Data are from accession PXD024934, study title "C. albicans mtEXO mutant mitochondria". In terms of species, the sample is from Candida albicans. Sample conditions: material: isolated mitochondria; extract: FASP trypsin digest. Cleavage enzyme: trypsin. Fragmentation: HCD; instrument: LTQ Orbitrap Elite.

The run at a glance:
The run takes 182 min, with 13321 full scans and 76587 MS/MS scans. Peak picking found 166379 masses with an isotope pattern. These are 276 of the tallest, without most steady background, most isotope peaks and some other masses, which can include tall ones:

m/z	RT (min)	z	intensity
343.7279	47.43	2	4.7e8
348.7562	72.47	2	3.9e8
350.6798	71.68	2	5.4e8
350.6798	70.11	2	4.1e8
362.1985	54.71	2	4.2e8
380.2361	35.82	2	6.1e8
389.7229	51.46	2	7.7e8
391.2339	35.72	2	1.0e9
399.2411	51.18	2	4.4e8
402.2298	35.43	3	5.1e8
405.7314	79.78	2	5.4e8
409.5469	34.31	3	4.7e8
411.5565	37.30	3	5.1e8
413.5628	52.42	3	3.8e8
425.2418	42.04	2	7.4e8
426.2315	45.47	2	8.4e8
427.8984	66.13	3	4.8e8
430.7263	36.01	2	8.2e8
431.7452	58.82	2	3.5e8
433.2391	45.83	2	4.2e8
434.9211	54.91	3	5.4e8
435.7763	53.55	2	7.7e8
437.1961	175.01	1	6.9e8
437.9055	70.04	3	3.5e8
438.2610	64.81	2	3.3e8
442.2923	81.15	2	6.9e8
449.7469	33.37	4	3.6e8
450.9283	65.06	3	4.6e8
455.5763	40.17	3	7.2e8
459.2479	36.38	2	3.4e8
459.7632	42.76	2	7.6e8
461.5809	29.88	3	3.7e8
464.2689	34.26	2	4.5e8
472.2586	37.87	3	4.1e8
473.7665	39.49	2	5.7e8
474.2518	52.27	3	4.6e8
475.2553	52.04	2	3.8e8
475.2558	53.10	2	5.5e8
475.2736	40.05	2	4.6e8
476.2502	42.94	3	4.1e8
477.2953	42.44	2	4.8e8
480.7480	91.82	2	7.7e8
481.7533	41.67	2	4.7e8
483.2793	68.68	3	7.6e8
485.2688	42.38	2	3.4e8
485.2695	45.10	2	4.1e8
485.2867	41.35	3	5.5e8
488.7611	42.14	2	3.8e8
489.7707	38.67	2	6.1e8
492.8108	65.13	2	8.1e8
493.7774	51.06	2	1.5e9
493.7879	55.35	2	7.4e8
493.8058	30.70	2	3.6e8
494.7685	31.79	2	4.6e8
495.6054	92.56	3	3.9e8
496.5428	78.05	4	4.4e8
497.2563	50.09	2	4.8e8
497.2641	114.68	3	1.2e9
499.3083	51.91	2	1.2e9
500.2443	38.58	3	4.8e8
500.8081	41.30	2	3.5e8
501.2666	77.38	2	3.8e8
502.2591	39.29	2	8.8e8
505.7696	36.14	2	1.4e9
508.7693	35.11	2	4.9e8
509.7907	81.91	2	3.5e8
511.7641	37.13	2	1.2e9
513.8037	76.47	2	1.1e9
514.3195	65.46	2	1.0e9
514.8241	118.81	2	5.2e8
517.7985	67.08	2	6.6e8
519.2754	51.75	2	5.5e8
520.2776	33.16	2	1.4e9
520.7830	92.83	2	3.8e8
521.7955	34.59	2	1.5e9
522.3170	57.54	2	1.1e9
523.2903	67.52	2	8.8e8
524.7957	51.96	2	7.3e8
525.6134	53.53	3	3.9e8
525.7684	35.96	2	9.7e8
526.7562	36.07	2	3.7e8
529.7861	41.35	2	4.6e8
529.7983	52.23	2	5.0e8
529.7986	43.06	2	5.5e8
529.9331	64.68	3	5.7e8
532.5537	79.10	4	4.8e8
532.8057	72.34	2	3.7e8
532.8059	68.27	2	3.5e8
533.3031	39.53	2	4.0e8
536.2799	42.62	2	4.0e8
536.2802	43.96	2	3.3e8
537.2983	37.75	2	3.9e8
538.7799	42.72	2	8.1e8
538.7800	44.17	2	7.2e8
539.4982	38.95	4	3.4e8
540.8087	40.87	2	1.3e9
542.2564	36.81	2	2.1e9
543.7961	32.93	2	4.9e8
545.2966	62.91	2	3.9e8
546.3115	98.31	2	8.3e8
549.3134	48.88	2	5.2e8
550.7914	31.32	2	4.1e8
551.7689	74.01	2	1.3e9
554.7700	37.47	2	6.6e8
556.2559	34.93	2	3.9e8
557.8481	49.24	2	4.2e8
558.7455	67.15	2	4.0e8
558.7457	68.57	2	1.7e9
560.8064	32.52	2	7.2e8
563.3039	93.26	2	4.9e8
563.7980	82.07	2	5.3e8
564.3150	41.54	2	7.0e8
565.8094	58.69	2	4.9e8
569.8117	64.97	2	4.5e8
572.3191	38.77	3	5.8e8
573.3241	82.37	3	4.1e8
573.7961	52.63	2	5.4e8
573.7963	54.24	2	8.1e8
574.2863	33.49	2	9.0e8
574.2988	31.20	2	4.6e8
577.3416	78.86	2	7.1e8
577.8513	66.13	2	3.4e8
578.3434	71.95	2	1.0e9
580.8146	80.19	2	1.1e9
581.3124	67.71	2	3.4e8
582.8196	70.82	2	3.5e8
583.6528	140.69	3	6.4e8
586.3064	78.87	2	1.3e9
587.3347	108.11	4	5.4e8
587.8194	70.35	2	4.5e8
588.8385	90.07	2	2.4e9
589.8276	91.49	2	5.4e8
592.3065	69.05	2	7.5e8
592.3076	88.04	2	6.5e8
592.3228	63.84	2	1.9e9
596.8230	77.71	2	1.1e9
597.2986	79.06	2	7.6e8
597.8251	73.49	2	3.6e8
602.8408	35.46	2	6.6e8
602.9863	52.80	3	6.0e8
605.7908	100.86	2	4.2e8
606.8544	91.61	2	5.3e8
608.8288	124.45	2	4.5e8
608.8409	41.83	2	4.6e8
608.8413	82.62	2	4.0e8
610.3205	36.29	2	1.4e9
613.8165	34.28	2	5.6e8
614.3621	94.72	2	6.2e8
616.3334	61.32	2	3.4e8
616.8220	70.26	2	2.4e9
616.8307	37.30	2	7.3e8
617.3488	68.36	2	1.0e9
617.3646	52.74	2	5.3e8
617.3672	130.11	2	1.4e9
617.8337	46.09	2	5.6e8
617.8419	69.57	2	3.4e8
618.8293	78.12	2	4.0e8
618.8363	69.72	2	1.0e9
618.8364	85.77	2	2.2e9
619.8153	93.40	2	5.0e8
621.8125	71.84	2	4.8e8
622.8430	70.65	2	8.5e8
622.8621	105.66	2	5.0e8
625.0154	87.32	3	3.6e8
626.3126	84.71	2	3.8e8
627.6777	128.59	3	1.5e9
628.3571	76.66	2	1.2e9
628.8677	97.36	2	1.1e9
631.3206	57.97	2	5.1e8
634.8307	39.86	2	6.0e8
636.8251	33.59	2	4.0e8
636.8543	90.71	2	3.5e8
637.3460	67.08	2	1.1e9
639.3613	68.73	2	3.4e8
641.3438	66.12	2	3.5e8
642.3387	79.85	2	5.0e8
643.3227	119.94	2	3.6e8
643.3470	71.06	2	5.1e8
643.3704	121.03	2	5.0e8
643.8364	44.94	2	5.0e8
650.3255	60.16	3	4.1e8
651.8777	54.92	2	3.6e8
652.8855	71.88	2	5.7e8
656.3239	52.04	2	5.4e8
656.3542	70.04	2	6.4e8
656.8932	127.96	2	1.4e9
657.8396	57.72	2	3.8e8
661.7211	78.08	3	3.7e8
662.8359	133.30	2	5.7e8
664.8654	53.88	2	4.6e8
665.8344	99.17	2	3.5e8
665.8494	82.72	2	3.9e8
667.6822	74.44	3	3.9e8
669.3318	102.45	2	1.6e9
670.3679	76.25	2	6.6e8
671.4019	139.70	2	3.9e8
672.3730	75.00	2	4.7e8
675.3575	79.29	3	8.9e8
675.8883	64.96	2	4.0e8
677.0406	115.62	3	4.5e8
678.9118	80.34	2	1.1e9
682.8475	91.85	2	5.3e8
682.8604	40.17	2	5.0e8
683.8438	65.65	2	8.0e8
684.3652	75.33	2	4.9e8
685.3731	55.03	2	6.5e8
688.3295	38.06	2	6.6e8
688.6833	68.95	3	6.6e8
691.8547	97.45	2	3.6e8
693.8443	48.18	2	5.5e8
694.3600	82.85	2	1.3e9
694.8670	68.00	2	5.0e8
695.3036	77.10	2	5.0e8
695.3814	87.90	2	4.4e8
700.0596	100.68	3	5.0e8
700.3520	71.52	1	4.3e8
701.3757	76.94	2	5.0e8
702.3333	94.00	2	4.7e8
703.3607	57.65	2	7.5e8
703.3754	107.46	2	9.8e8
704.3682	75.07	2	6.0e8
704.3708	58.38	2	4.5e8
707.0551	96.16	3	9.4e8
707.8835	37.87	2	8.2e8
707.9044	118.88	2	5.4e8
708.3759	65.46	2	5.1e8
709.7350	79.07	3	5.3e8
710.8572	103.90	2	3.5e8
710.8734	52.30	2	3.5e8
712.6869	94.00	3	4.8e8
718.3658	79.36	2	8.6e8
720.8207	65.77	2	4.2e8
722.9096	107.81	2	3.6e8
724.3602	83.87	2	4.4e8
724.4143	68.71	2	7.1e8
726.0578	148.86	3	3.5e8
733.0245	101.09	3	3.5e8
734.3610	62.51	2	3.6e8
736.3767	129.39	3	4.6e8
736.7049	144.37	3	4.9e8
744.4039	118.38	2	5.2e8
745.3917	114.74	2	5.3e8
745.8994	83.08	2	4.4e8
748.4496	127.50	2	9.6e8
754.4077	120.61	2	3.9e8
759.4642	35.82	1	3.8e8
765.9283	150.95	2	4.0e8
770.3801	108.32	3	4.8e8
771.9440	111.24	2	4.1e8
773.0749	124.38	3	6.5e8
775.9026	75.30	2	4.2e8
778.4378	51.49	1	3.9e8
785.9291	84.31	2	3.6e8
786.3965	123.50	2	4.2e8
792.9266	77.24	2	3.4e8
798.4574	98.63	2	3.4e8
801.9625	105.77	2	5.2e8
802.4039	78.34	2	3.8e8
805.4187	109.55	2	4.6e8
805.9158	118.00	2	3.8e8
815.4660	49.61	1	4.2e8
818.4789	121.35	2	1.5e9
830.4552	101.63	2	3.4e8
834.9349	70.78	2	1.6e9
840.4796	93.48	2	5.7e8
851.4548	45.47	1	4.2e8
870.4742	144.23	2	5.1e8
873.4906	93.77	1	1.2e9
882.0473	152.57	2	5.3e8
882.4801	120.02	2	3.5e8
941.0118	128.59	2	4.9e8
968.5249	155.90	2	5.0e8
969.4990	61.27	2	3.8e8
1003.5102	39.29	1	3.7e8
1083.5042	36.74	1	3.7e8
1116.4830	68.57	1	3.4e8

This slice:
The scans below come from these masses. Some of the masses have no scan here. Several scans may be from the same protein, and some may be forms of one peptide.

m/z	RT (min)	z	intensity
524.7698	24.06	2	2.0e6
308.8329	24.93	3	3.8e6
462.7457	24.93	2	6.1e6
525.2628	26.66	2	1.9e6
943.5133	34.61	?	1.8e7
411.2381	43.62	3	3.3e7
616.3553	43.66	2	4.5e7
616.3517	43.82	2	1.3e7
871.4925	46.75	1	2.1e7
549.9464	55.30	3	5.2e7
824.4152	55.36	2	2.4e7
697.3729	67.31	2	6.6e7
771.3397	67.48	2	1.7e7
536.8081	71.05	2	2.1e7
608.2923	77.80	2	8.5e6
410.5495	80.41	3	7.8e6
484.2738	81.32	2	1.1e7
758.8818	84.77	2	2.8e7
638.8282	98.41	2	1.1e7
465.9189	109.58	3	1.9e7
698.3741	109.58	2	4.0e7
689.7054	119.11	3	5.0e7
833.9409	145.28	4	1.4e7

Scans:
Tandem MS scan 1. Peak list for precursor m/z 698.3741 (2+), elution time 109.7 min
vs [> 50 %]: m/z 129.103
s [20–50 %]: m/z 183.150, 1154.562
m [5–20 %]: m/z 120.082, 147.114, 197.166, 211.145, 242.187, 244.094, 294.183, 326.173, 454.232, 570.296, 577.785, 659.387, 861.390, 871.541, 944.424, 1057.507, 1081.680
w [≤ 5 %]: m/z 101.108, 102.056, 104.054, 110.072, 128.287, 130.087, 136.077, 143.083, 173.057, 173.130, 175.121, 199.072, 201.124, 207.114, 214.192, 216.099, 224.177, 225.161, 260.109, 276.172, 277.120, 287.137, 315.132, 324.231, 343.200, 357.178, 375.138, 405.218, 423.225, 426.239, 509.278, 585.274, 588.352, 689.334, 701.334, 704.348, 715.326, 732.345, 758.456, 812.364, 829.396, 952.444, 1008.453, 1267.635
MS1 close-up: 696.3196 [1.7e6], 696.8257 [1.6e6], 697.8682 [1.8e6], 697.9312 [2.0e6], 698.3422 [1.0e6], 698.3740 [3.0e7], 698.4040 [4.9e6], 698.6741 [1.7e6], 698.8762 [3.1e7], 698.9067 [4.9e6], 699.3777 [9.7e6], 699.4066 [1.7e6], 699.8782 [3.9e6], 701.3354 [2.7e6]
Assignment: KIPLDQMFEFK, probability 99%
Protein: Mitochondrial 54S ribosomal protein YmL3 (MRPL3, Q5A798)
Peak annotations:
a1 101.108
imm. E 102.056
imm. M 104.054
imm. F 120.082
y1-H2O 129.103
y1-NH3 130.087
y1 147.114
a2 214.192
b2-H2O 224.177
b2-NH3 225.161
b2 242.187
y2-H2O 276.172
y2 294.183
int. IPL 324.231
int. PLD 326.173
int. LDQ 357.178
int. DQM 375.138
y3-H2O 405.218
y3 423.225
int. PLDQ 454.232
y4 570.296
y9 2+ 577.785
int. PLDQM 585.274
y5 701.334
int. PLDQMF 732.345
y6-NH3 812.364
y6 829.396
y7 944.424
y8 1057.507
y9 1154.562
y10 1267.635

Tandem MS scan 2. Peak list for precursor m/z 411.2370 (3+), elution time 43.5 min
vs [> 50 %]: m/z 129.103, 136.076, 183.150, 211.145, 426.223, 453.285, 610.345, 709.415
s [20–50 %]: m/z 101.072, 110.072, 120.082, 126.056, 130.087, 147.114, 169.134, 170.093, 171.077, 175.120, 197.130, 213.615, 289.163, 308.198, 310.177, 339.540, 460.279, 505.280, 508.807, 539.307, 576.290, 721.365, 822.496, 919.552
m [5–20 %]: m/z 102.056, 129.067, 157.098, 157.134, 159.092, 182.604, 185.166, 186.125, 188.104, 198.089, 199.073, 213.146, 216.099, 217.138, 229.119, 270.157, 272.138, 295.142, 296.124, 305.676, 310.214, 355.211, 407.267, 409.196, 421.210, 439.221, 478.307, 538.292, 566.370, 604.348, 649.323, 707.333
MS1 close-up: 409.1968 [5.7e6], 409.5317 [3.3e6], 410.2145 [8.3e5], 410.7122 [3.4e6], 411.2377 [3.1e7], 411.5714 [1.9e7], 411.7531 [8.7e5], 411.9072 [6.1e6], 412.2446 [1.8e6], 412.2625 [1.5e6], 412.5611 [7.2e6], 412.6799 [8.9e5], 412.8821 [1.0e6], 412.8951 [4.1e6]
Assignment: QSPPLVALHNR, probability 99%
Protein: Mitochondrial 54S ribosomal protein YmL3 (MRPL3, Q5A798)
Peak annotations:
a1 101.072
imm. H 110.072
y1 175.120
int. PL-CO 183.150
a2 188.104
b2-H2O 198.089
b2-NH3 199.073
int. PL 211.145
y3 2+ 213.615
b2 216.099
y4 2+ 270.157
y2-NH3 272.138
y2 289.163
b3-H2O 295.142
b3-NH3 296.124
y5 2+ 305.676
int. PPL 308.198
int. PLV 310.214
y9 3+ 339.540
y6 2+ 355.211
int. PPLV 407.267
y3-NH3 409.196
y3 426.223
y8 2+ 460.279
int. PPLVA 478.307
b5-H2O 505.280
y9 2+ 508.807
y4 539.307
b6-H2O 604.348
y5 610.345
y6 709.415
y7 822.496
y8 919.552

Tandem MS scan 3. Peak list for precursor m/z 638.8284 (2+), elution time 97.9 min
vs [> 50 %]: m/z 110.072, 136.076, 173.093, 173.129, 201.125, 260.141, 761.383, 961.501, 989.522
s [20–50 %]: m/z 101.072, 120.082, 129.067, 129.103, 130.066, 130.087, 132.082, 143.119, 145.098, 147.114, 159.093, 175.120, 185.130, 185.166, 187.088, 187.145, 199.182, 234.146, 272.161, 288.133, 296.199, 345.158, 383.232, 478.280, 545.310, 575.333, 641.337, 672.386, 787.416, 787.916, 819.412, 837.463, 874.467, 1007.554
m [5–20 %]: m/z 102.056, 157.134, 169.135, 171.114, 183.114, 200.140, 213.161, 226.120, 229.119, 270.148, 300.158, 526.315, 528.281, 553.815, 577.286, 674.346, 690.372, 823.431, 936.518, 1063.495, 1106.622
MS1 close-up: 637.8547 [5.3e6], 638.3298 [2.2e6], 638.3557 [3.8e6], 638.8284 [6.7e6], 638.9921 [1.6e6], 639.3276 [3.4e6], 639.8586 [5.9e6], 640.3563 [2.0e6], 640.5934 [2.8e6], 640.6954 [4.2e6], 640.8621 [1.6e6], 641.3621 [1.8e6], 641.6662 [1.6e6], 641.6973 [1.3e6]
Assignment: TWGIEIDEVSK, probability 99%
Protein: Mitochondrial 54S ribosomal protein YmL3 (MRPL3, Q5A798)
Peak annotations:
imm. E 102.056
y1-H2O 129.103
y1-NH3 130.087
y1 147.114
imm. W 159.093
y2 234.146
a2 260.141
b2 288.133
b3 345.158
y5 577.286
y6 690.372
y7 819.412
y9 989.522
Probably mixed in: LSISISEAEVAR, charge 2, m/z 637.85; its peaks: y1 175.120, b2 201.125, y5 545.310, y6 674.346, y7 761.383, y8 874.467, y9 961.501

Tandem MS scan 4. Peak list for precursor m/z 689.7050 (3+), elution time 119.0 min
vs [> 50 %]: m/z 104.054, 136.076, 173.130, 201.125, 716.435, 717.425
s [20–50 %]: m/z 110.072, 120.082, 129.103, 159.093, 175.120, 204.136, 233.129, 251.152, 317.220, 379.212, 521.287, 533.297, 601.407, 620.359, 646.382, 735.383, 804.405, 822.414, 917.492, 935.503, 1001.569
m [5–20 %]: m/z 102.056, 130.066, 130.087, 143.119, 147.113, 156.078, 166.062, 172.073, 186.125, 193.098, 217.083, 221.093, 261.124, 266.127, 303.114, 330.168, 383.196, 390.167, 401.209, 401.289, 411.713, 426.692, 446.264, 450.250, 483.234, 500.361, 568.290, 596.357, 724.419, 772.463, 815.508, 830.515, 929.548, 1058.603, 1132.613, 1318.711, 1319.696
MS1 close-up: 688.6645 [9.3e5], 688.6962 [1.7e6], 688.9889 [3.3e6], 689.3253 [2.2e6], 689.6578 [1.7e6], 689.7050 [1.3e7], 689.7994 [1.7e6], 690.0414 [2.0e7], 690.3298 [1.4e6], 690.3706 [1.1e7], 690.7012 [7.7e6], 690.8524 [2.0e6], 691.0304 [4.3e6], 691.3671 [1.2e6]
Assignment: IHQAAVDSLMGNLALSEIGK, probability 99%
Protein: Mitochondrial 54S ribosomal protein YmL3 (MRPL3, Q5A798)
Peak annotations:
imm. E 102.056
imm. M 104.054
imm. H 110.072
y1-H2O 129.103
y1-NH3 130.087
y1 147.113
int. GN 172.073
y2-H2O 186.125
y2 204.136
int. SE 217.083
b2 251.152
int. HQ 266.127
int. MGN 303.114
y3 317.220
int. LSE 330.168
b3 379.212
int. ALSE 401.209
b8 2+ 411.713
y4 446.264
b4 450.250
b5 521.287
y5 533.297
b6 620.359
y6 646.382
y7 717.425
b7 735.383
b8-H2O 804.405
b8 822.414
b9-H2O 917.492
b9 935.503
y10 1001.569
y11 1132.613
Probably mixed in: SIVGYETPYENVDTVLIR, charge 3, m/z 690.03; its peaks: y1 175.120, b2 201.125, y3 401.289, y4 500.361, y5 601.407, y6 716.435, y7 815.508, y8 929.548, y11 1318.711

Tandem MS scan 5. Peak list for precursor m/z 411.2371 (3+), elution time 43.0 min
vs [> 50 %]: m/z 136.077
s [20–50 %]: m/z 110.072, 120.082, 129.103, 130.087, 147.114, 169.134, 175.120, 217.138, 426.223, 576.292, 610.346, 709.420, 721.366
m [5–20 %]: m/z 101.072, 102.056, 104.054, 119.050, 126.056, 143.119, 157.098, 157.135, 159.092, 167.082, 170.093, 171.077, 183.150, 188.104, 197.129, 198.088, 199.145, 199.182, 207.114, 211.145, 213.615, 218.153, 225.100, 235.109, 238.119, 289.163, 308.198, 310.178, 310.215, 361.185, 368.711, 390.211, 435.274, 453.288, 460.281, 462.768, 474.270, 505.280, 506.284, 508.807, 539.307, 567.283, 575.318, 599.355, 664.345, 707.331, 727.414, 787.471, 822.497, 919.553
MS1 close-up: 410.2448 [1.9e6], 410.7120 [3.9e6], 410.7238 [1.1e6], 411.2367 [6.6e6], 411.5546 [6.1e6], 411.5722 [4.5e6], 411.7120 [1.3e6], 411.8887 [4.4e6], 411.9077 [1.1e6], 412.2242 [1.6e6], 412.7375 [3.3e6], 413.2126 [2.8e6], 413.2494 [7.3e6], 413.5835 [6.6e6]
Same precursor as scan 2. The peaks in common include that scan's y3 2+, y4, y5, y6, y7, y8, y8 2+ and y9 2+.
Assignment: QSPPLVALHNR, probability 99%
Protein: Mitochondrial 54S ribosomal protein YmL3 (MRPL3, Q5A798)
Peak annotations:
a1 101.072
imm. H 110.072
y1 175.120
a2 188.104
b2-H2O 198.088
y3 2+ 213.615
y2 289.163
int. PPL 308.198
int. PLV 310.215
y3 426.223
y8 2+ 460.281
b5-H2O 505.280
y9 2+ 508.807
y4 539.307
y5 610.346
y6 709.420
y7 822.497
y8 919.553

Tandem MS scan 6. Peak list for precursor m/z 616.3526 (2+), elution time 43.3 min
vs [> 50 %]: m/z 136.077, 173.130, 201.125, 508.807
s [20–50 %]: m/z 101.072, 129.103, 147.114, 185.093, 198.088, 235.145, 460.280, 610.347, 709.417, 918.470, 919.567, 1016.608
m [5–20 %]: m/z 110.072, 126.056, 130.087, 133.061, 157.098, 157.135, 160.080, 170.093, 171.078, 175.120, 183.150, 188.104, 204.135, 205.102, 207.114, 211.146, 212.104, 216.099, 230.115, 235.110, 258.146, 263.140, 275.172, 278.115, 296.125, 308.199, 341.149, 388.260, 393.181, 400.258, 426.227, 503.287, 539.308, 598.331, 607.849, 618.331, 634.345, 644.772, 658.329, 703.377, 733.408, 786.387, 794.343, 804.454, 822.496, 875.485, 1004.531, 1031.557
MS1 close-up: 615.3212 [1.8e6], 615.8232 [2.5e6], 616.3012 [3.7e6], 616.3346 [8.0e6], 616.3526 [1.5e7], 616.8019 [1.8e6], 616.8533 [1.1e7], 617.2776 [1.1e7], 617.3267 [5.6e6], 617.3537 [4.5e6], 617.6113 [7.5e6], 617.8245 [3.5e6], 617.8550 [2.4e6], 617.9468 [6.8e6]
The same neutral mass as scan 5, at another charge and at about the same time. The peaks in common include scan 5's y1, y3, y4, y5, y6, y7, y8 2+ and y9 2+.
Assignment: QSPPLVALHNR, probability 99%
Protein: Mitochondrial 54S ribosomal protein YmL3 (MRPL3, Q5A798)
Peak annotations:
a1 101.072
imm. H 110.072
y1 175.120
a2 188.104
b2-H2O 198.088
b2 216.099
b3-NH3 296.125
int. PPL 308.199
b4-NH3 393.181
y3 426.227
y8 2+ 460.280
y9 2+ 508.807
y4 539.308
y5 610.347
y6 709.417
y7 822.496
y9 1016.608

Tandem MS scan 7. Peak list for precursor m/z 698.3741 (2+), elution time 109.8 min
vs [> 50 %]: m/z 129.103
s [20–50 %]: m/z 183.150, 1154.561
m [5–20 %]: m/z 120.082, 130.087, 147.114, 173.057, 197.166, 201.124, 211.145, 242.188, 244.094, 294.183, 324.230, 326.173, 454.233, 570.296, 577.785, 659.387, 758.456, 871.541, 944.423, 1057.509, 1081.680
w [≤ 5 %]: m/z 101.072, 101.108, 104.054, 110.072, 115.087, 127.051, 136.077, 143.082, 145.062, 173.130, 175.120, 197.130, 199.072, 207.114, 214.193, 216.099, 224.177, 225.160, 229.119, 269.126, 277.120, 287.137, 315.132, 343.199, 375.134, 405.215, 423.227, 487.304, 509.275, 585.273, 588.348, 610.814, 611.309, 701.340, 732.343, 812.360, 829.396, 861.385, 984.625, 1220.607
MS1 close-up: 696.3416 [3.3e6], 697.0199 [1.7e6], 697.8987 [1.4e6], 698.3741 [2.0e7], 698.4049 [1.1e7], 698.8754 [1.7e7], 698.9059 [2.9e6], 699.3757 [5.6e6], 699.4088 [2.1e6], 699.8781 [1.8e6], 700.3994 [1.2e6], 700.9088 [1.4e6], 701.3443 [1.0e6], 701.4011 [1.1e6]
The same precursor as scan 1 and at about the same time. Shared peaks include scan 1's y3, y4, y5, y6, y7, y8, y9 and y9 2+.
Assignment: KIPLDQMFEFK, probability 99%
Protein: Mitochondrial 54S ribosomal protein YmL3 (MRPL3, Q5A798)
Peak annotations:
imm. Q 101.072
a1 101.108
imm. M 104.054
imm. F 120.082
y1-H2O 129.103
y1-NH3 130.087
y1 147.114
a2 214.193
b2-H2O 224.177
b2-NH3 225.160
b2 242.188
y2 294.183
int. IPL 324.230
int. PLD 326.173
int. DQM 375.134
y3-H2O 405.215
y3 423.227
int. PLDQ 454.233
y4 570.296
y9 2+ 577.785
int. PLDQM 585.273
y5 701.340
int. PLDQMF 732.343
y6 829.396
y7 944.423
y8 1057.509
y9 1154.561

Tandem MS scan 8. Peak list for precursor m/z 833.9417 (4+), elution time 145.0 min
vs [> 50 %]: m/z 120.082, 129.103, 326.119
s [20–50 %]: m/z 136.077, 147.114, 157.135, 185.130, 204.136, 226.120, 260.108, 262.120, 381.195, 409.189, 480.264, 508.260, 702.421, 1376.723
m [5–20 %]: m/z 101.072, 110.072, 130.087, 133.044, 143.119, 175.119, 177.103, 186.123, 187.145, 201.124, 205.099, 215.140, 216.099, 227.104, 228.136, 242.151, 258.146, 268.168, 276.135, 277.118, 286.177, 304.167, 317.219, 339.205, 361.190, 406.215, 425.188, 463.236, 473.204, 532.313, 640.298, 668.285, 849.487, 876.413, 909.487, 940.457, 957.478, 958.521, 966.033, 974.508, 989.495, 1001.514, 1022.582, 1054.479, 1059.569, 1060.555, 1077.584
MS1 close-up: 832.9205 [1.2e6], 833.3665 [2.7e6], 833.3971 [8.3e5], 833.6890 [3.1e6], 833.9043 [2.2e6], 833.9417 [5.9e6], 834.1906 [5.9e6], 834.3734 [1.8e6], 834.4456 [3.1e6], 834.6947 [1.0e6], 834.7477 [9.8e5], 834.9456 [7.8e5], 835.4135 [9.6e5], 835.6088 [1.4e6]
Assignment: LATLSQC(cam)LNLITKPEESDGLANNFGLNTLGK with an M+1 precursor, probability 90%
Protein: Mitochondrial 54S ribosomal protein YmL3 (MRPL3, Q5A798)
Peak annotations:
imm. Q 101.072
imm. F 120.082
y1-H2O 129.103
y1-NH3 130.087
imm. C(cam) 133.044
y1 147.114
a2 157.135
b2 185.130
y2-H2O 186.123
y4-NH3 2+ 201.124
y2 204.136
int. GLA 242.151
y5-NH3 2+ 258.146
b3-H2O 268.168
b3 286.177
y3 317.219
y5 532.313
y7 702.421
y8 849.487
b9 1001.514
y10-H2O 1059.569
y10-NH3 1060.555
y10 1077.584

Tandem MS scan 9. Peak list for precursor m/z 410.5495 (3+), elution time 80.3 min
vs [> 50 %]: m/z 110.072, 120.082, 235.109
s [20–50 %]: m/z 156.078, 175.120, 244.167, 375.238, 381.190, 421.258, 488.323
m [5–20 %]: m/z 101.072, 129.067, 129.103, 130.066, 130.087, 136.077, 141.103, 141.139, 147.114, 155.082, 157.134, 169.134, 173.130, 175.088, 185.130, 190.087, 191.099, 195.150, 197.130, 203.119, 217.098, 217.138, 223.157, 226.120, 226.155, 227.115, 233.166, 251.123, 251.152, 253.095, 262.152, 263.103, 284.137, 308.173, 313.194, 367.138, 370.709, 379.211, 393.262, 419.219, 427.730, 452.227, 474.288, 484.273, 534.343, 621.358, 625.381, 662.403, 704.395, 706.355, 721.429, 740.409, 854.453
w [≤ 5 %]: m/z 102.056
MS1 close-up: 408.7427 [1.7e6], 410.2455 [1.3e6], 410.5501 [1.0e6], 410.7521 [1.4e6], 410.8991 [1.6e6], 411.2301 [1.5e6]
Assignment: DFINDHILSR, probability 99%
Protein: Mitochondrial 54S ribosomal protein YmL3 (MRPL3, Q5A798)
Peak annotations:
imm. H 110.072
imm. F 120.082
y1 175.120
int. HI-CO 223.157
a2 235.109
int. HI 251.152
int. DH 253.095
y2 262.152
b2 263.103
y5 2+ 313.194
int. NDH 367.138
y6 2+ 370.709
y3 375.238
y7-NH3 2+ 419.219
y7 2+ 427.730
y8 2+ 484.273
y4 488.323
y5 625.381
y6 740.409
y7 854.453

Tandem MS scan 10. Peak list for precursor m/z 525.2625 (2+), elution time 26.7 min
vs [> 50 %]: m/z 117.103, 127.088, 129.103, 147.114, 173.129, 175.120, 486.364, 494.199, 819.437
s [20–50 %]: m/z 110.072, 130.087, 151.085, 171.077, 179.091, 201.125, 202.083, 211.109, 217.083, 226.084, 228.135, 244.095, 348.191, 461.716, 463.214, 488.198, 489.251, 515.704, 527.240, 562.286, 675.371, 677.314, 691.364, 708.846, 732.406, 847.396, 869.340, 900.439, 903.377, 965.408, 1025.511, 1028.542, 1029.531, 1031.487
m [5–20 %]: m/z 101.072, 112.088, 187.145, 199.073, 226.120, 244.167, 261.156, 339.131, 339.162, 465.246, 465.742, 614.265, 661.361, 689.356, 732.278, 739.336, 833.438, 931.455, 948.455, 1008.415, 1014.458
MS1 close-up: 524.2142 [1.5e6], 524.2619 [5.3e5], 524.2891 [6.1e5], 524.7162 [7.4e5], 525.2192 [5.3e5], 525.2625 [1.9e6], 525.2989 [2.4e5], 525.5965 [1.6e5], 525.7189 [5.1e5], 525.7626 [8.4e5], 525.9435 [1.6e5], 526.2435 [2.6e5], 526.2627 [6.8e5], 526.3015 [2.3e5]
Assignment: TN(deam)GTLVDSNK, probability 99%
Protein: Mitochondrial 54S ribosomal protein YmL3 (MRPL3, Q5A798)
Peak annotations:
y1-H2O 129.103
y1-NH3 130.087
y1 147.114
b2-H2O 199.073
b2 217.083
y2 261.156
y3 348.191
y4 463.214
y5 562.286
y6 675.371
y8 833.438

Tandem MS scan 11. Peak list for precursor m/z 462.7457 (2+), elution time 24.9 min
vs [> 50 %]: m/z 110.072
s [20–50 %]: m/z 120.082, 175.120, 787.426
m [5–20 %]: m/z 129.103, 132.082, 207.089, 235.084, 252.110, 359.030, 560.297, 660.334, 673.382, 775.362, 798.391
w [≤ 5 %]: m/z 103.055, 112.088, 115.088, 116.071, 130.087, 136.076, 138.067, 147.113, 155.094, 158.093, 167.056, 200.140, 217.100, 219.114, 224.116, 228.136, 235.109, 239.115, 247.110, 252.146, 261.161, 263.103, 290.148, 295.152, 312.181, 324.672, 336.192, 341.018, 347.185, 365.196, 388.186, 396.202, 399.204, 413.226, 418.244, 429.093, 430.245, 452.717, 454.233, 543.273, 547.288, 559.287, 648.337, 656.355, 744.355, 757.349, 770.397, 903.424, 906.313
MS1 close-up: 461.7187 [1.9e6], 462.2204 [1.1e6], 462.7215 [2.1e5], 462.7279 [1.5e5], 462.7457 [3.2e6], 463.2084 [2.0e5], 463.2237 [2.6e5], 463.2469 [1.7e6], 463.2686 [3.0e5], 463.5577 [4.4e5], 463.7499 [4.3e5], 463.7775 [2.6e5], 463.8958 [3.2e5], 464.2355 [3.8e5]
Assignment: HNIFTHR, probability 99%
Protein: Mitochondrial 54S ribosomal protein YmL3 (MRPL3, Q5A798)
Peak annotations:
imm. H 110.072
imm. R-NH3 112.088
imm. F 120.082
y1-NH3 158.093
y1 175.120
int. NI-CO 200.140
a2 224.116
int. NI 228.136
b2-NH3 235.084
int. TH 239.115
b2 252.110
int. IF 261.161
y2-NH3 295.152
y2 312.181
b3-H2O 347.185
b3 365.196
y3-NH3 396.202
y3 413.226
precursor-NH3 2+ 454.233
y4-NH3 543.273
y4 560.297
y5-NH3 656.355
y5 673.382
y6-NH3 770.397
y6 787.426

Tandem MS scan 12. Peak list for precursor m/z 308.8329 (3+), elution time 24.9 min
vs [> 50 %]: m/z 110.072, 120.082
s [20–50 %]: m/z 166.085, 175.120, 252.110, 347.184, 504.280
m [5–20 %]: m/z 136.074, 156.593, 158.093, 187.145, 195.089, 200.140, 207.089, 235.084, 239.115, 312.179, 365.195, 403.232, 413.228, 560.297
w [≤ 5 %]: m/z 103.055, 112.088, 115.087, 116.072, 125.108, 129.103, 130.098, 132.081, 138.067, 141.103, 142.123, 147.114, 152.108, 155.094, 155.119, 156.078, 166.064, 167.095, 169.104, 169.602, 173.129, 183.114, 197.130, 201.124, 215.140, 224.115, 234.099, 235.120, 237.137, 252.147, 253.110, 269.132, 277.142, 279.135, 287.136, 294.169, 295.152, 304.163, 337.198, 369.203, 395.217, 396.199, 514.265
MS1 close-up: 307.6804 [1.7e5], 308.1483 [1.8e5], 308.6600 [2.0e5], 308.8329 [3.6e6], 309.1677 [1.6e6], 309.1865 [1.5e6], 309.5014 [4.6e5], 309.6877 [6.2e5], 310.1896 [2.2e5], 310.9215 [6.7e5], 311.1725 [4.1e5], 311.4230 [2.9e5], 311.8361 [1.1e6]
The same neutral mass as scan 11, at another charge and at about the same time. Recurring here: scan 11's b2, b3, y1, y2, y3 and y4.
Assignment: HNIFTHR, probability 99%
Protein: Mitochondrial 54S ribosomal protein YmL3 (MRPL3, Q5A798)
Peak annotations:
imm. H 110.072
imm. R-NH3 112.088
imm. F 120.082
y2 2+ 156.593
y1-NH3 158.093
y1 175.120
a2 224.115
b2-H2O 234.099
b2-NH3 235.084
int. TH 239.115
b2 252.110
y2-H2O 294.169
y2-NH3 295.152
y2 312.179
y5 2+ 337.198
b3-H2O 347.184
b3 365.195
y3-H2O 395.217
y3-NH3 396.199
y3 413.228
y4 560.297

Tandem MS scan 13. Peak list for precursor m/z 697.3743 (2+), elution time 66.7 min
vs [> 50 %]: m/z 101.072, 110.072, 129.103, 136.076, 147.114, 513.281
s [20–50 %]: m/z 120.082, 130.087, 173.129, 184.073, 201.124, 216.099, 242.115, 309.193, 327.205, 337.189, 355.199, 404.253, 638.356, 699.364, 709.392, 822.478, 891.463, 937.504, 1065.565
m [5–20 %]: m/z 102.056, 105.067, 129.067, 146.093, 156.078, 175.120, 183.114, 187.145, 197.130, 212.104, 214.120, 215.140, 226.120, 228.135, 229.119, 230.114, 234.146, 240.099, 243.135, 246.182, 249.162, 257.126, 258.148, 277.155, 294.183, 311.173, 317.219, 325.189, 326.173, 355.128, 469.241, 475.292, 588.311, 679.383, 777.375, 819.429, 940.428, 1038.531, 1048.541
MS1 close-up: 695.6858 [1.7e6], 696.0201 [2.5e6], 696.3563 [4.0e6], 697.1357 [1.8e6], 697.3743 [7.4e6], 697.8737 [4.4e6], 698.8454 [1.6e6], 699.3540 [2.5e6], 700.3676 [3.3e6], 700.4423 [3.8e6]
Assignment: LSQQDLAYASAVK, probability 99%
Protein: Mitochondrial 54S ribosomal protein YmL3 (MRPL3, Q5A798)
Peak annotations:
imm. Q 101.072
y1-H2O 129.103
y1-NH3 130.087
imm. Y 136.076
y1 147.114
a2 173.129
b2-H2O 183.114
b2 201.124
int. ASA-H2O 212.104
int. ASA 230.114
y2 246.182
int. SAV 258.148
b3-H2O 311.173
y3 317.219
y7 2+ 355.199
y4 404.253
y5 475.292
y11-H2O 2+ 588.311
y6 638.356
y7 709.392
y8 822.478
y9 937.504
y10-NH3 1048.541
y10 1065.565

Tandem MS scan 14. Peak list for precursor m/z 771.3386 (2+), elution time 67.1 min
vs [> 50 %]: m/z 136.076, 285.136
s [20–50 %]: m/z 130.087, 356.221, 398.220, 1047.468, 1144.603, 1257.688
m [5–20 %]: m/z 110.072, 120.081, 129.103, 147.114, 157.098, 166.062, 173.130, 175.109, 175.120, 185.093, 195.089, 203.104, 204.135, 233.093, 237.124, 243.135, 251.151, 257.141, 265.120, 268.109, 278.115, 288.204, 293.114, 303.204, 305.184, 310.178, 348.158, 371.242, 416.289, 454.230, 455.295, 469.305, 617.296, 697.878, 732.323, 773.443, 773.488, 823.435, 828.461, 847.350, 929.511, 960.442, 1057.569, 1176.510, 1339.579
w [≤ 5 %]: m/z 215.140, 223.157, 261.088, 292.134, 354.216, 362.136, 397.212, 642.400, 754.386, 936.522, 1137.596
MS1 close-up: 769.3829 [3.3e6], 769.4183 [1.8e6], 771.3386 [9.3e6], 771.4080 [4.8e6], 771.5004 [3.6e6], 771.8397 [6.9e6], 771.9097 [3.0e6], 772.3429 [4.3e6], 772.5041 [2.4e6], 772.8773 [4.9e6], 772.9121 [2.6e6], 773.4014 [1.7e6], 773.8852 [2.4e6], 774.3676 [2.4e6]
Assignment: TTYESIDDYGSYK, probability 99%
Protein: Mitochondrial 54S ribosomal protein YmL3 (MRPL3, Q5A798)
Peak annotations:
y1-H2O 129.103
y1-NH3 130.087
imm. Y 136.076
y1 147.114
a2 175.109
b2-H2O 185.093
b2 203.104
y2 310.178
b3-H2O 348.158
y3 397.212
y4 454.230
y5 617.296
y6 732.323
y7 847.350
y8 960.442
y9 1047.468
y10 1176.510
y11 1339.579
Probably mixed in: FHLSQTGEASIPVR, charge 2, m/z 771.41; its peaks: y1 175.120, b2 285.136, y3 371.242, b3 398.220, y6 642.400, y8 828.461, y9 929.511, y10 1057.569, y11 1144.603, y12 1257.688

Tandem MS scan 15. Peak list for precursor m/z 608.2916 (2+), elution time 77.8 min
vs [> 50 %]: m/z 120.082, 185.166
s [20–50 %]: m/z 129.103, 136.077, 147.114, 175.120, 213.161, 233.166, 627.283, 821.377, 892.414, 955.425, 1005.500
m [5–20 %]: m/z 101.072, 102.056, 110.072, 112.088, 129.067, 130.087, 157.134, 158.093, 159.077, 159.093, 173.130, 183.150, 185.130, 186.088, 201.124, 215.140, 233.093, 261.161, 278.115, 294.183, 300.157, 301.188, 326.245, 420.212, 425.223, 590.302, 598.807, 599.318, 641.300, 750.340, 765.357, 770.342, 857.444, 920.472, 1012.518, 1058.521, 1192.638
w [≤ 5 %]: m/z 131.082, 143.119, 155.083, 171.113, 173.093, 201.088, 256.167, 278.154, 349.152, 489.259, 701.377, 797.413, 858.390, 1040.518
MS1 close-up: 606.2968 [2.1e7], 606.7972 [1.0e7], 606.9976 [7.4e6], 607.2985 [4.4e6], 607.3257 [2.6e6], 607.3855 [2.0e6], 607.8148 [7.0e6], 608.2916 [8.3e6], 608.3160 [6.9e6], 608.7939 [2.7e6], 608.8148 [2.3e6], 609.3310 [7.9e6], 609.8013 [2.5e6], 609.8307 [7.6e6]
Assignment: FLGQESEFMK, probability 99%
Protein: Mitochondrial 54S ribosomal protein YmL3 (MRPL3, Q5A798)
Peak annotations:
imm. Q 101.072
imm. E 102.056
imm. F 120.082
y1-H2O 129.103
y1-NH3 130.087
y1 147.114
a2 233.166
b2 261.161
y2 278.154
y3 425.223
y5 641.300
y6 770.342
y8 955.425

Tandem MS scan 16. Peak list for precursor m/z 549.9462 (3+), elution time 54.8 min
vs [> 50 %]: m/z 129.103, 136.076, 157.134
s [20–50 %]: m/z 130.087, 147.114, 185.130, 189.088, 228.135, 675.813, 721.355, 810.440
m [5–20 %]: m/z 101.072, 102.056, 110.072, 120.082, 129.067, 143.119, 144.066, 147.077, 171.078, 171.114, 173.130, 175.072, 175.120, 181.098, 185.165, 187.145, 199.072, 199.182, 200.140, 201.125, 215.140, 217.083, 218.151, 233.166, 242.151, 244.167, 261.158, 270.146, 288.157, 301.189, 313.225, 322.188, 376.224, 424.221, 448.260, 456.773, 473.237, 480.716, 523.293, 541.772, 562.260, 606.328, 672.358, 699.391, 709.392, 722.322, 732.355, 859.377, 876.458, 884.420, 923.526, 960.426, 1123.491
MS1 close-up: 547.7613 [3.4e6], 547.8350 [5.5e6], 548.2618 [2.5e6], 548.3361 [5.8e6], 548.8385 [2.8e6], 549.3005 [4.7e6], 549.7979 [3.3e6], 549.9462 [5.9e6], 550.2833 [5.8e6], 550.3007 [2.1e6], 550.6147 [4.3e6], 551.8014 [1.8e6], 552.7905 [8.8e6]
Assignment: AIIGGLYTHC(cam)GESAAK, probability 99%
Protein: Mitochondrial 54S ribosomal protein YmL3 (MRPL3, Q5A798)
Peak annotations:
imm. E 102.056
imm. H 110.072
y1-H2O 129.103
y1-NH3 130.087
imm. Y 136.076
int. IG-CO 143.119
y1 147.114
a2 157.134
int. IG 171.114
b2 185.130
int. ES-CO 189.088
int. ES-H2O 199.072
y2-H2O 200.140
y2-NH3 201.125
int. ES 217.083
y2 218.151
int. IGG 228.135
y4 376.224
y9 2+ 480.716
y13 2+ 675.813
y7 722.322
y14 2+ 732.355
y8 859.377
y9 960.426
y10 1123.491

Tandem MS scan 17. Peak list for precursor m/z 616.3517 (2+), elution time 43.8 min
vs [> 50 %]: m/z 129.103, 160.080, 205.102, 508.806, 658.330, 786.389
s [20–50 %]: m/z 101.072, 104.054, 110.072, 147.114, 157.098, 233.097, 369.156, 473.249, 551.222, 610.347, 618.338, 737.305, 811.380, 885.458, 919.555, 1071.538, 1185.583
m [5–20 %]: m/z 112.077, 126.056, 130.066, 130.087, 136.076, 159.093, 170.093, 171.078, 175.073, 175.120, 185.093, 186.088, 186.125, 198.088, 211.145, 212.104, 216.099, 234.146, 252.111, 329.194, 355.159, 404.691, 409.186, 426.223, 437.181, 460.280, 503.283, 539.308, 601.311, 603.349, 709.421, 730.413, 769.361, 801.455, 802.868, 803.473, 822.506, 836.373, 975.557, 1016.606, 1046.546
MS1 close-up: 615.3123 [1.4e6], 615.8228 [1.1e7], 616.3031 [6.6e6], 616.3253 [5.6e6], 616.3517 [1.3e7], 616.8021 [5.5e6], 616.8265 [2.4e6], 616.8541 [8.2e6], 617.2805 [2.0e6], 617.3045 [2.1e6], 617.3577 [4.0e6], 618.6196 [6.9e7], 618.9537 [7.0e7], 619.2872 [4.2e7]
The same neutral mass as scan 2, in a different charge state and at about the same time. Shared peaks include scan 2's y3, y4, y5, y6, y7, y8, y8 2+ and y9 2+.
Assignment: QSPPLVALHNR, probability 99%
Protein: Mitochondrial 54S ribosomal protein YmL3 (MRPL3, Q5A798)
Peak annotations:
a1 101.072
imm. H 110.072
y1 175.120
b2-H2O 198.088
b2 216.099
y3 426.223
y8 2+ 460.280
y9 2+ 508.806
y4 539.308
y5 610.347
y6 709.421
y7 822.506
y8 919.555
y9 1016.606

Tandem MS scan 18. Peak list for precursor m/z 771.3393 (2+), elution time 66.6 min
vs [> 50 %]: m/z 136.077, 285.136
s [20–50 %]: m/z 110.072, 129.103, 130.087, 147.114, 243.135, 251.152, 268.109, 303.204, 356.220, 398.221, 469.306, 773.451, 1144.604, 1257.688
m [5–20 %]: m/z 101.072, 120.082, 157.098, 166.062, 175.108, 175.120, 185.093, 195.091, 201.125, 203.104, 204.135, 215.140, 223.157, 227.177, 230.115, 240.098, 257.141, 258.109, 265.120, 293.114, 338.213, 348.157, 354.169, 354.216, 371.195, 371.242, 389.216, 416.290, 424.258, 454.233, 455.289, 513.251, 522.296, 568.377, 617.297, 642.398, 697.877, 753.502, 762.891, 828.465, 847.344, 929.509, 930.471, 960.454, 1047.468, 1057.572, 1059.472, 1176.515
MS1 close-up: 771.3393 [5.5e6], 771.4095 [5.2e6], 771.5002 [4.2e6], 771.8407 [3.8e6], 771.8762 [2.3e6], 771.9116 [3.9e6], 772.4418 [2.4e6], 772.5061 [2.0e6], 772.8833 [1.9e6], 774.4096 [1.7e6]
The same precursor as scan 14. Recurring here: scan 14's b2, y1, y4, y5, y9 and y10.
Assignment: TTYESIDDYGSYK, probability 99%
Protein: Mitochondrial 54S ribosomal protein YmL3 (MRPL3, Q5A798)
Peak annotations:
y1-H2O 129.103
y1-NH3 130.087
imm. Y 136.077
y1 147.114
a2 175.108
b2-H2O 185.093
b2 203.104
b3-H2O 348.157
y4 454.233
y5 617.297
y9 1047.468
y10 1176.515
Probably mixed in: FHLSQTGEASIPVR, charge 2, m/z 771.41; its peaks: y1 175.120, b2 285.136, y3 371.242, b3 398.221, y6 642.398, y8 828.465, y9 929.509, y10 1057.572, y11 1144.604, y12 1257.688

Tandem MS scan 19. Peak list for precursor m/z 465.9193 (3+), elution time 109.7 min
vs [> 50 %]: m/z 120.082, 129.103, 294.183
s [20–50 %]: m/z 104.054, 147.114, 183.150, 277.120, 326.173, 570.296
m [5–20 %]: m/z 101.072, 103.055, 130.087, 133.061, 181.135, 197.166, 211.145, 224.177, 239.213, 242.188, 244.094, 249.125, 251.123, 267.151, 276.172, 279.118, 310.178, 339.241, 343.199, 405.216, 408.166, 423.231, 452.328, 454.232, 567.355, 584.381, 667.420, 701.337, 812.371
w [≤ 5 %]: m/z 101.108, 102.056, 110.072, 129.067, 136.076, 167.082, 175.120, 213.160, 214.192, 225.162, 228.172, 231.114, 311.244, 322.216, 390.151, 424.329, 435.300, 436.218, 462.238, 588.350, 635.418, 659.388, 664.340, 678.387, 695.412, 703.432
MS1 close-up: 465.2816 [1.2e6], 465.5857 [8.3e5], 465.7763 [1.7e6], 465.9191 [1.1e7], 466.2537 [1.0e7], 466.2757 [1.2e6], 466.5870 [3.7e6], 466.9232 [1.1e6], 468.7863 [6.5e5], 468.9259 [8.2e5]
The same neutral mass as scan 1, in a different charge state and at about the same time. Recurring here: scan 1's b2, y1, y2, y3, y4 and y5.
Assignment: KIPLDQMFEFK, probability 99%
Protein: Mitochondrial 54S ribosomal protein YmL3 (MRPL3, Q5A798)
Peak annotations:
imm. Q 101.072
a1 101.108
imm. E 102.056
imm. M 104.054
imm. F 120.082
y1-H2O 129.103
y1-NH3 130.087
y1 147.114
int. IP-CO 183.150
int. IP 211.145
a2 214.192
b2-H2O 224.177
b2-NH3 225.162
b2 242.188
int. DQ 244.094
int. FE-CO 249.125
int. MF-CO 251.123
y2-H2O 276.172
int. FE 277.120
int. MF 279.118
y2 294.183
a3 311.244
b3-NH3 322.216
int. PLD 326.173
b3 339.241
y3-H2O 405.216
y3 423.231
a4 424.329
b4-NH3 435.300
b4 452.328
int. PLDQ 454.232
b5 567.355
y4 570.296
a6 667.420
b6-NH3 678.387
b6 695.412
y5 701.337
y6-NH3 812.371

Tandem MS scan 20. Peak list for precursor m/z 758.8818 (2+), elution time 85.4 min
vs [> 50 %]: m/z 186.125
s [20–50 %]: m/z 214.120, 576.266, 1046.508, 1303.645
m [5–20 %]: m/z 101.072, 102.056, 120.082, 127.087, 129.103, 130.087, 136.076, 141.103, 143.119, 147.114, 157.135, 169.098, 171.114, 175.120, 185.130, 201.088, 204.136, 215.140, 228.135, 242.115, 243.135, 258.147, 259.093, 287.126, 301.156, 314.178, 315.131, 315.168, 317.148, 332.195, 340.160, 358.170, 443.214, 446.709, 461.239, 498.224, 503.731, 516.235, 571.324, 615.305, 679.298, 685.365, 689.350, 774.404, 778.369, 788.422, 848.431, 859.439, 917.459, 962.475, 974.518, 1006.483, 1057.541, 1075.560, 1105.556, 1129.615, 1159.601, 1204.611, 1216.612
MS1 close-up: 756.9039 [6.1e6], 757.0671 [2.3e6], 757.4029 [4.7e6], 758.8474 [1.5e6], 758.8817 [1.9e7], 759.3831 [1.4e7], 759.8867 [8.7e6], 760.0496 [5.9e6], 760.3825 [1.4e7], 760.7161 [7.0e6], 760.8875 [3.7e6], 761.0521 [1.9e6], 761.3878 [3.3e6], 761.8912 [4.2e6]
Assignment: NVSGIEEVIDEQGK, probability 99%
Protein: Mitochondrial 54S ribosomal protein YmL3 (MRPL3, Q5A798)
Peak annotations:
imm. Q 101.072
imm. E 102.056
y1-H2O 129.103
y1-NH3 130.087
int. GI-CO 143.119
y1 147.114
int. GI 171.114
a2 186.125
y2 204.136
b2 214.120
int. IE-CO 215.140
int. IE 243.135
int. SGI 258.147
int. EE 259.093
b3 301.156
int. EQG 315.131
y3-NH3 315.168
y3 332.195
b4-H2O 340.160
y4 461.239
y5 576.266
y6 689.350
y7 788.422
y8 917.459
y9 1046.508
y10 1159.601
y11 1216.612
y12 1303.645

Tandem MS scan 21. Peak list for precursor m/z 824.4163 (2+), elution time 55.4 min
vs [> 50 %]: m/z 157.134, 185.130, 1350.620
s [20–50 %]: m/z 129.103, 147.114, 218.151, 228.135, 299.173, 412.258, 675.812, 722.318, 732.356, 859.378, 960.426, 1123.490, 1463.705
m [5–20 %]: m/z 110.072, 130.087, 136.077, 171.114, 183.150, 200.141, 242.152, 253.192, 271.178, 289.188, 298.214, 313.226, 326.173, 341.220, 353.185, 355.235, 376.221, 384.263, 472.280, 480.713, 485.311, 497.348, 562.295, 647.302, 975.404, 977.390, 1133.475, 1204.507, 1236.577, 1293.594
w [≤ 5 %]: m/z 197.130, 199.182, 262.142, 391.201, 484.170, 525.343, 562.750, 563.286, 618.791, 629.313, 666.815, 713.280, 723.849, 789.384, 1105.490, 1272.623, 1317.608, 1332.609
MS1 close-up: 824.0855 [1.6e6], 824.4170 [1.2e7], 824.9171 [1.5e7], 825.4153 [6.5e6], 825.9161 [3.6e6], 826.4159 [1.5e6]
Same neutral mass as scan 16, in a different charge state. Shared peaks include scan 16's y4, y7, y8, y9, y9 2+, y10, y13 2+ and y14 2+.
Assignment: AIIGGLYTHC(cam)GESAAK, probability 99%
Protein: Mitochondrial 54S ribosomal protein YmL3 (MRPL3, Q5A798)
Peak annotations:
imm. H 110.072
y1-H2O 129.103
y1-NH3 130.087
imm. Y 136.077
y1 147.114
a2 157.134
int. IG 171.114
b2 185.130
y2-H2O 200.141
y2 218.151
int. IGG 228.135
y3-H2O 271.178
y3 289.188
b3 298.214
int. IIGG 341.220
b4 355.235
y4 376.221
a5 384.263
int. GGLY 391.201
b5 412.258
y9 2+ 480.713
a6 497.348
b6 525.343
b11-H2O 2+ 563.286
y11 2+ 618.791
y12 2+ 647.302
y13 2+ 675.812
y7 722.318
y14 2+ 732.356
y8 859.378
y9 960.426
y10-H2O 1105.490
y10 1123.490
y11 1236.577
b12 1272.623
y12 1293.594
y13-H2O 1332.609
y13 1350.620
y14 1463.705

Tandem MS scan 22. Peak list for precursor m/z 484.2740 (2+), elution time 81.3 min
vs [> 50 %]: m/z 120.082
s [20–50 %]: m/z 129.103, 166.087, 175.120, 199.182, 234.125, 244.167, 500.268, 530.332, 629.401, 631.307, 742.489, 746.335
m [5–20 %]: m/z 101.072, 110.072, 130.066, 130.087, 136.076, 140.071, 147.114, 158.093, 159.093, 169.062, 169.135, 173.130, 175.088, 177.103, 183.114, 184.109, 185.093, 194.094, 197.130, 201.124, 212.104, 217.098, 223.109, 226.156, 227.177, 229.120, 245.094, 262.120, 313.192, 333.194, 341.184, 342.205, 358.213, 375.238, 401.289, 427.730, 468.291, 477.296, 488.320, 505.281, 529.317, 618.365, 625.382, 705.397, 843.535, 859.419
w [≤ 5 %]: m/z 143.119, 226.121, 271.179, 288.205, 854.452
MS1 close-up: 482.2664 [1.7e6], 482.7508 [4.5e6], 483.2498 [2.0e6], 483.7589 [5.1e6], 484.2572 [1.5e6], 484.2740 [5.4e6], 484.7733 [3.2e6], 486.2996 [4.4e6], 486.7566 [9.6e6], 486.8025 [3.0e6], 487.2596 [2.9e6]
Relative to scan 9, this peptide measures about 262.09 Da lighter. Recurring here: scan 9's y1, y3, y4, y5, y5 2+, y7 and y7 2+.
Assignment: INDHILSR, probability 80%; anything else, probability 20%
Protein: Mitochondrial 54S ribosomal protein YmL3 (MRPL3, Q5A798), if the peptide is right
Peak annotations:
imm. H 110.072
y1-NH3 158.093
y1 175.120
y5 2+ 313.192
y3-NH3 358.213
y3 375.238
y7 2+ 427.730
y4 488.320
y5 625.382
y7 854.452

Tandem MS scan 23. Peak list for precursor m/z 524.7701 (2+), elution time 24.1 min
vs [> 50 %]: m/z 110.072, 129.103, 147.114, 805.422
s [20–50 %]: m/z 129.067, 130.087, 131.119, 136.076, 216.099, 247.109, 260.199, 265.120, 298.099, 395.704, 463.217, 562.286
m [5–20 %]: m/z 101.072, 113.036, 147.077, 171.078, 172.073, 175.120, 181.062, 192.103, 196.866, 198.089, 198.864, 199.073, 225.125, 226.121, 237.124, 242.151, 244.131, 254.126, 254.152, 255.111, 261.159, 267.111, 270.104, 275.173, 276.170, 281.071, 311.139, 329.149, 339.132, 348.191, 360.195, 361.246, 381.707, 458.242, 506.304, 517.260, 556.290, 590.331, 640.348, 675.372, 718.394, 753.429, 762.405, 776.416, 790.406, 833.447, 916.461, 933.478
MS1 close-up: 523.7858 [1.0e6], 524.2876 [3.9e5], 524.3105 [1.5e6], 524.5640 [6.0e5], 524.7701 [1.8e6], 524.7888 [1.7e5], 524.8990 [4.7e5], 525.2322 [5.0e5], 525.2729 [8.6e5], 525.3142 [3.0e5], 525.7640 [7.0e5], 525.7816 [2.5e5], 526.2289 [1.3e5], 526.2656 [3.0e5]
Compared with scan 10, this peptide measures about 0.98 Da lighter. The peaks in common include that scan's y1, y2, y3, y4, y5, y6 and y8. Shifted by that mass: that scan's b2 to 216.099.
Assignment: TNGTLVDSNK, probability 99%
Protein: Mitochondrial 54S ribosomal protein YmL3 (MRPL3, Q5A798)
Peak annotations:
y1-H2O 129.103
y1-NH3 130.087
y1 147.114
b2-H2O 198.089
b2-NH3 199.073
b2 216.099
y2-NH3 244.131
b3-H2O 255.111
y2 261.159
y3 348.191
y4 463.217
y5 562.286
y6 675.372
y7 776.416
y8 833.447

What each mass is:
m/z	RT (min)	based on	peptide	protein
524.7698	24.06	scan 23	TNGTLVDSNK	MRPL3
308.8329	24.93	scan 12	HNIFTHR	MRPL3
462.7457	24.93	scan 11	HNIFTHR	MRPL3
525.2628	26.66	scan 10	TN(deam)GTLVDSNK	MRPL3
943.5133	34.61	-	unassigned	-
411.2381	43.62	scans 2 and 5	QSPPLVALHNR	MRPL3
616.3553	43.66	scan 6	QSPPLVALHNR	MRPL3
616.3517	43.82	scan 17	QSPPLVALHNR	MRPL3
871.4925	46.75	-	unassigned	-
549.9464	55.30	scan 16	AIIGGLYTHC(cam)GESAAK	MRPL3
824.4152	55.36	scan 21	AIIGGLYTHC(cam)GESAAK	MRPL3
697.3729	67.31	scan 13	LSQQDLAYASAVK	MRPL3
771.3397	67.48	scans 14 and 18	TTYESIDDYGSYK	MRPL3
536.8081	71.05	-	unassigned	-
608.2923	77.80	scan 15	FLGQESEFMK	MRPL3
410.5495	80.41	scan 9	DFINDHILSR	MRPL3
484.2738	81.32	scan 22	INDHILSR (uncertain)	MRPL3, if the peptide is right
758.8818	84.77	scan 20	NVSGIEEVIDEQGK	MRPL3
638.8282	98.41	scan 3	TWGIEIDEVSK	MRPL3
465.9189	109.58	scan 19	KIPLDQMFEFK	MRPL3
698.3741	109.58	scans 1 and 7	KIPLDQMFEFK	MRPL3
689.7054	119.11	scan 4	IHQAAVDSLMGNLALSEIGK	MRPL3
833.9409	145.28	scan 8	LATLSQC(cam)LNLITKPEESDGLANNFGLNTLGK with an M+1 precursor	MRPL3

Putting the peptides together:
- Scans 1, 2, 3, 4, 5, 6, 7, 8, 9, 10, 11, 12, 13, 14, 15, 16, 17, 18, 19, 20, 21 and 23: 13 peptides of Mitochondrial 54S ribosomal protein YmL3 (MRPL3, Q5A798). These scans cover residues 57-66, 70-89, 97-107, 116-146, 168-198, 202-211 and 236-299 of its 404 residues. Scan 22 may belong here too.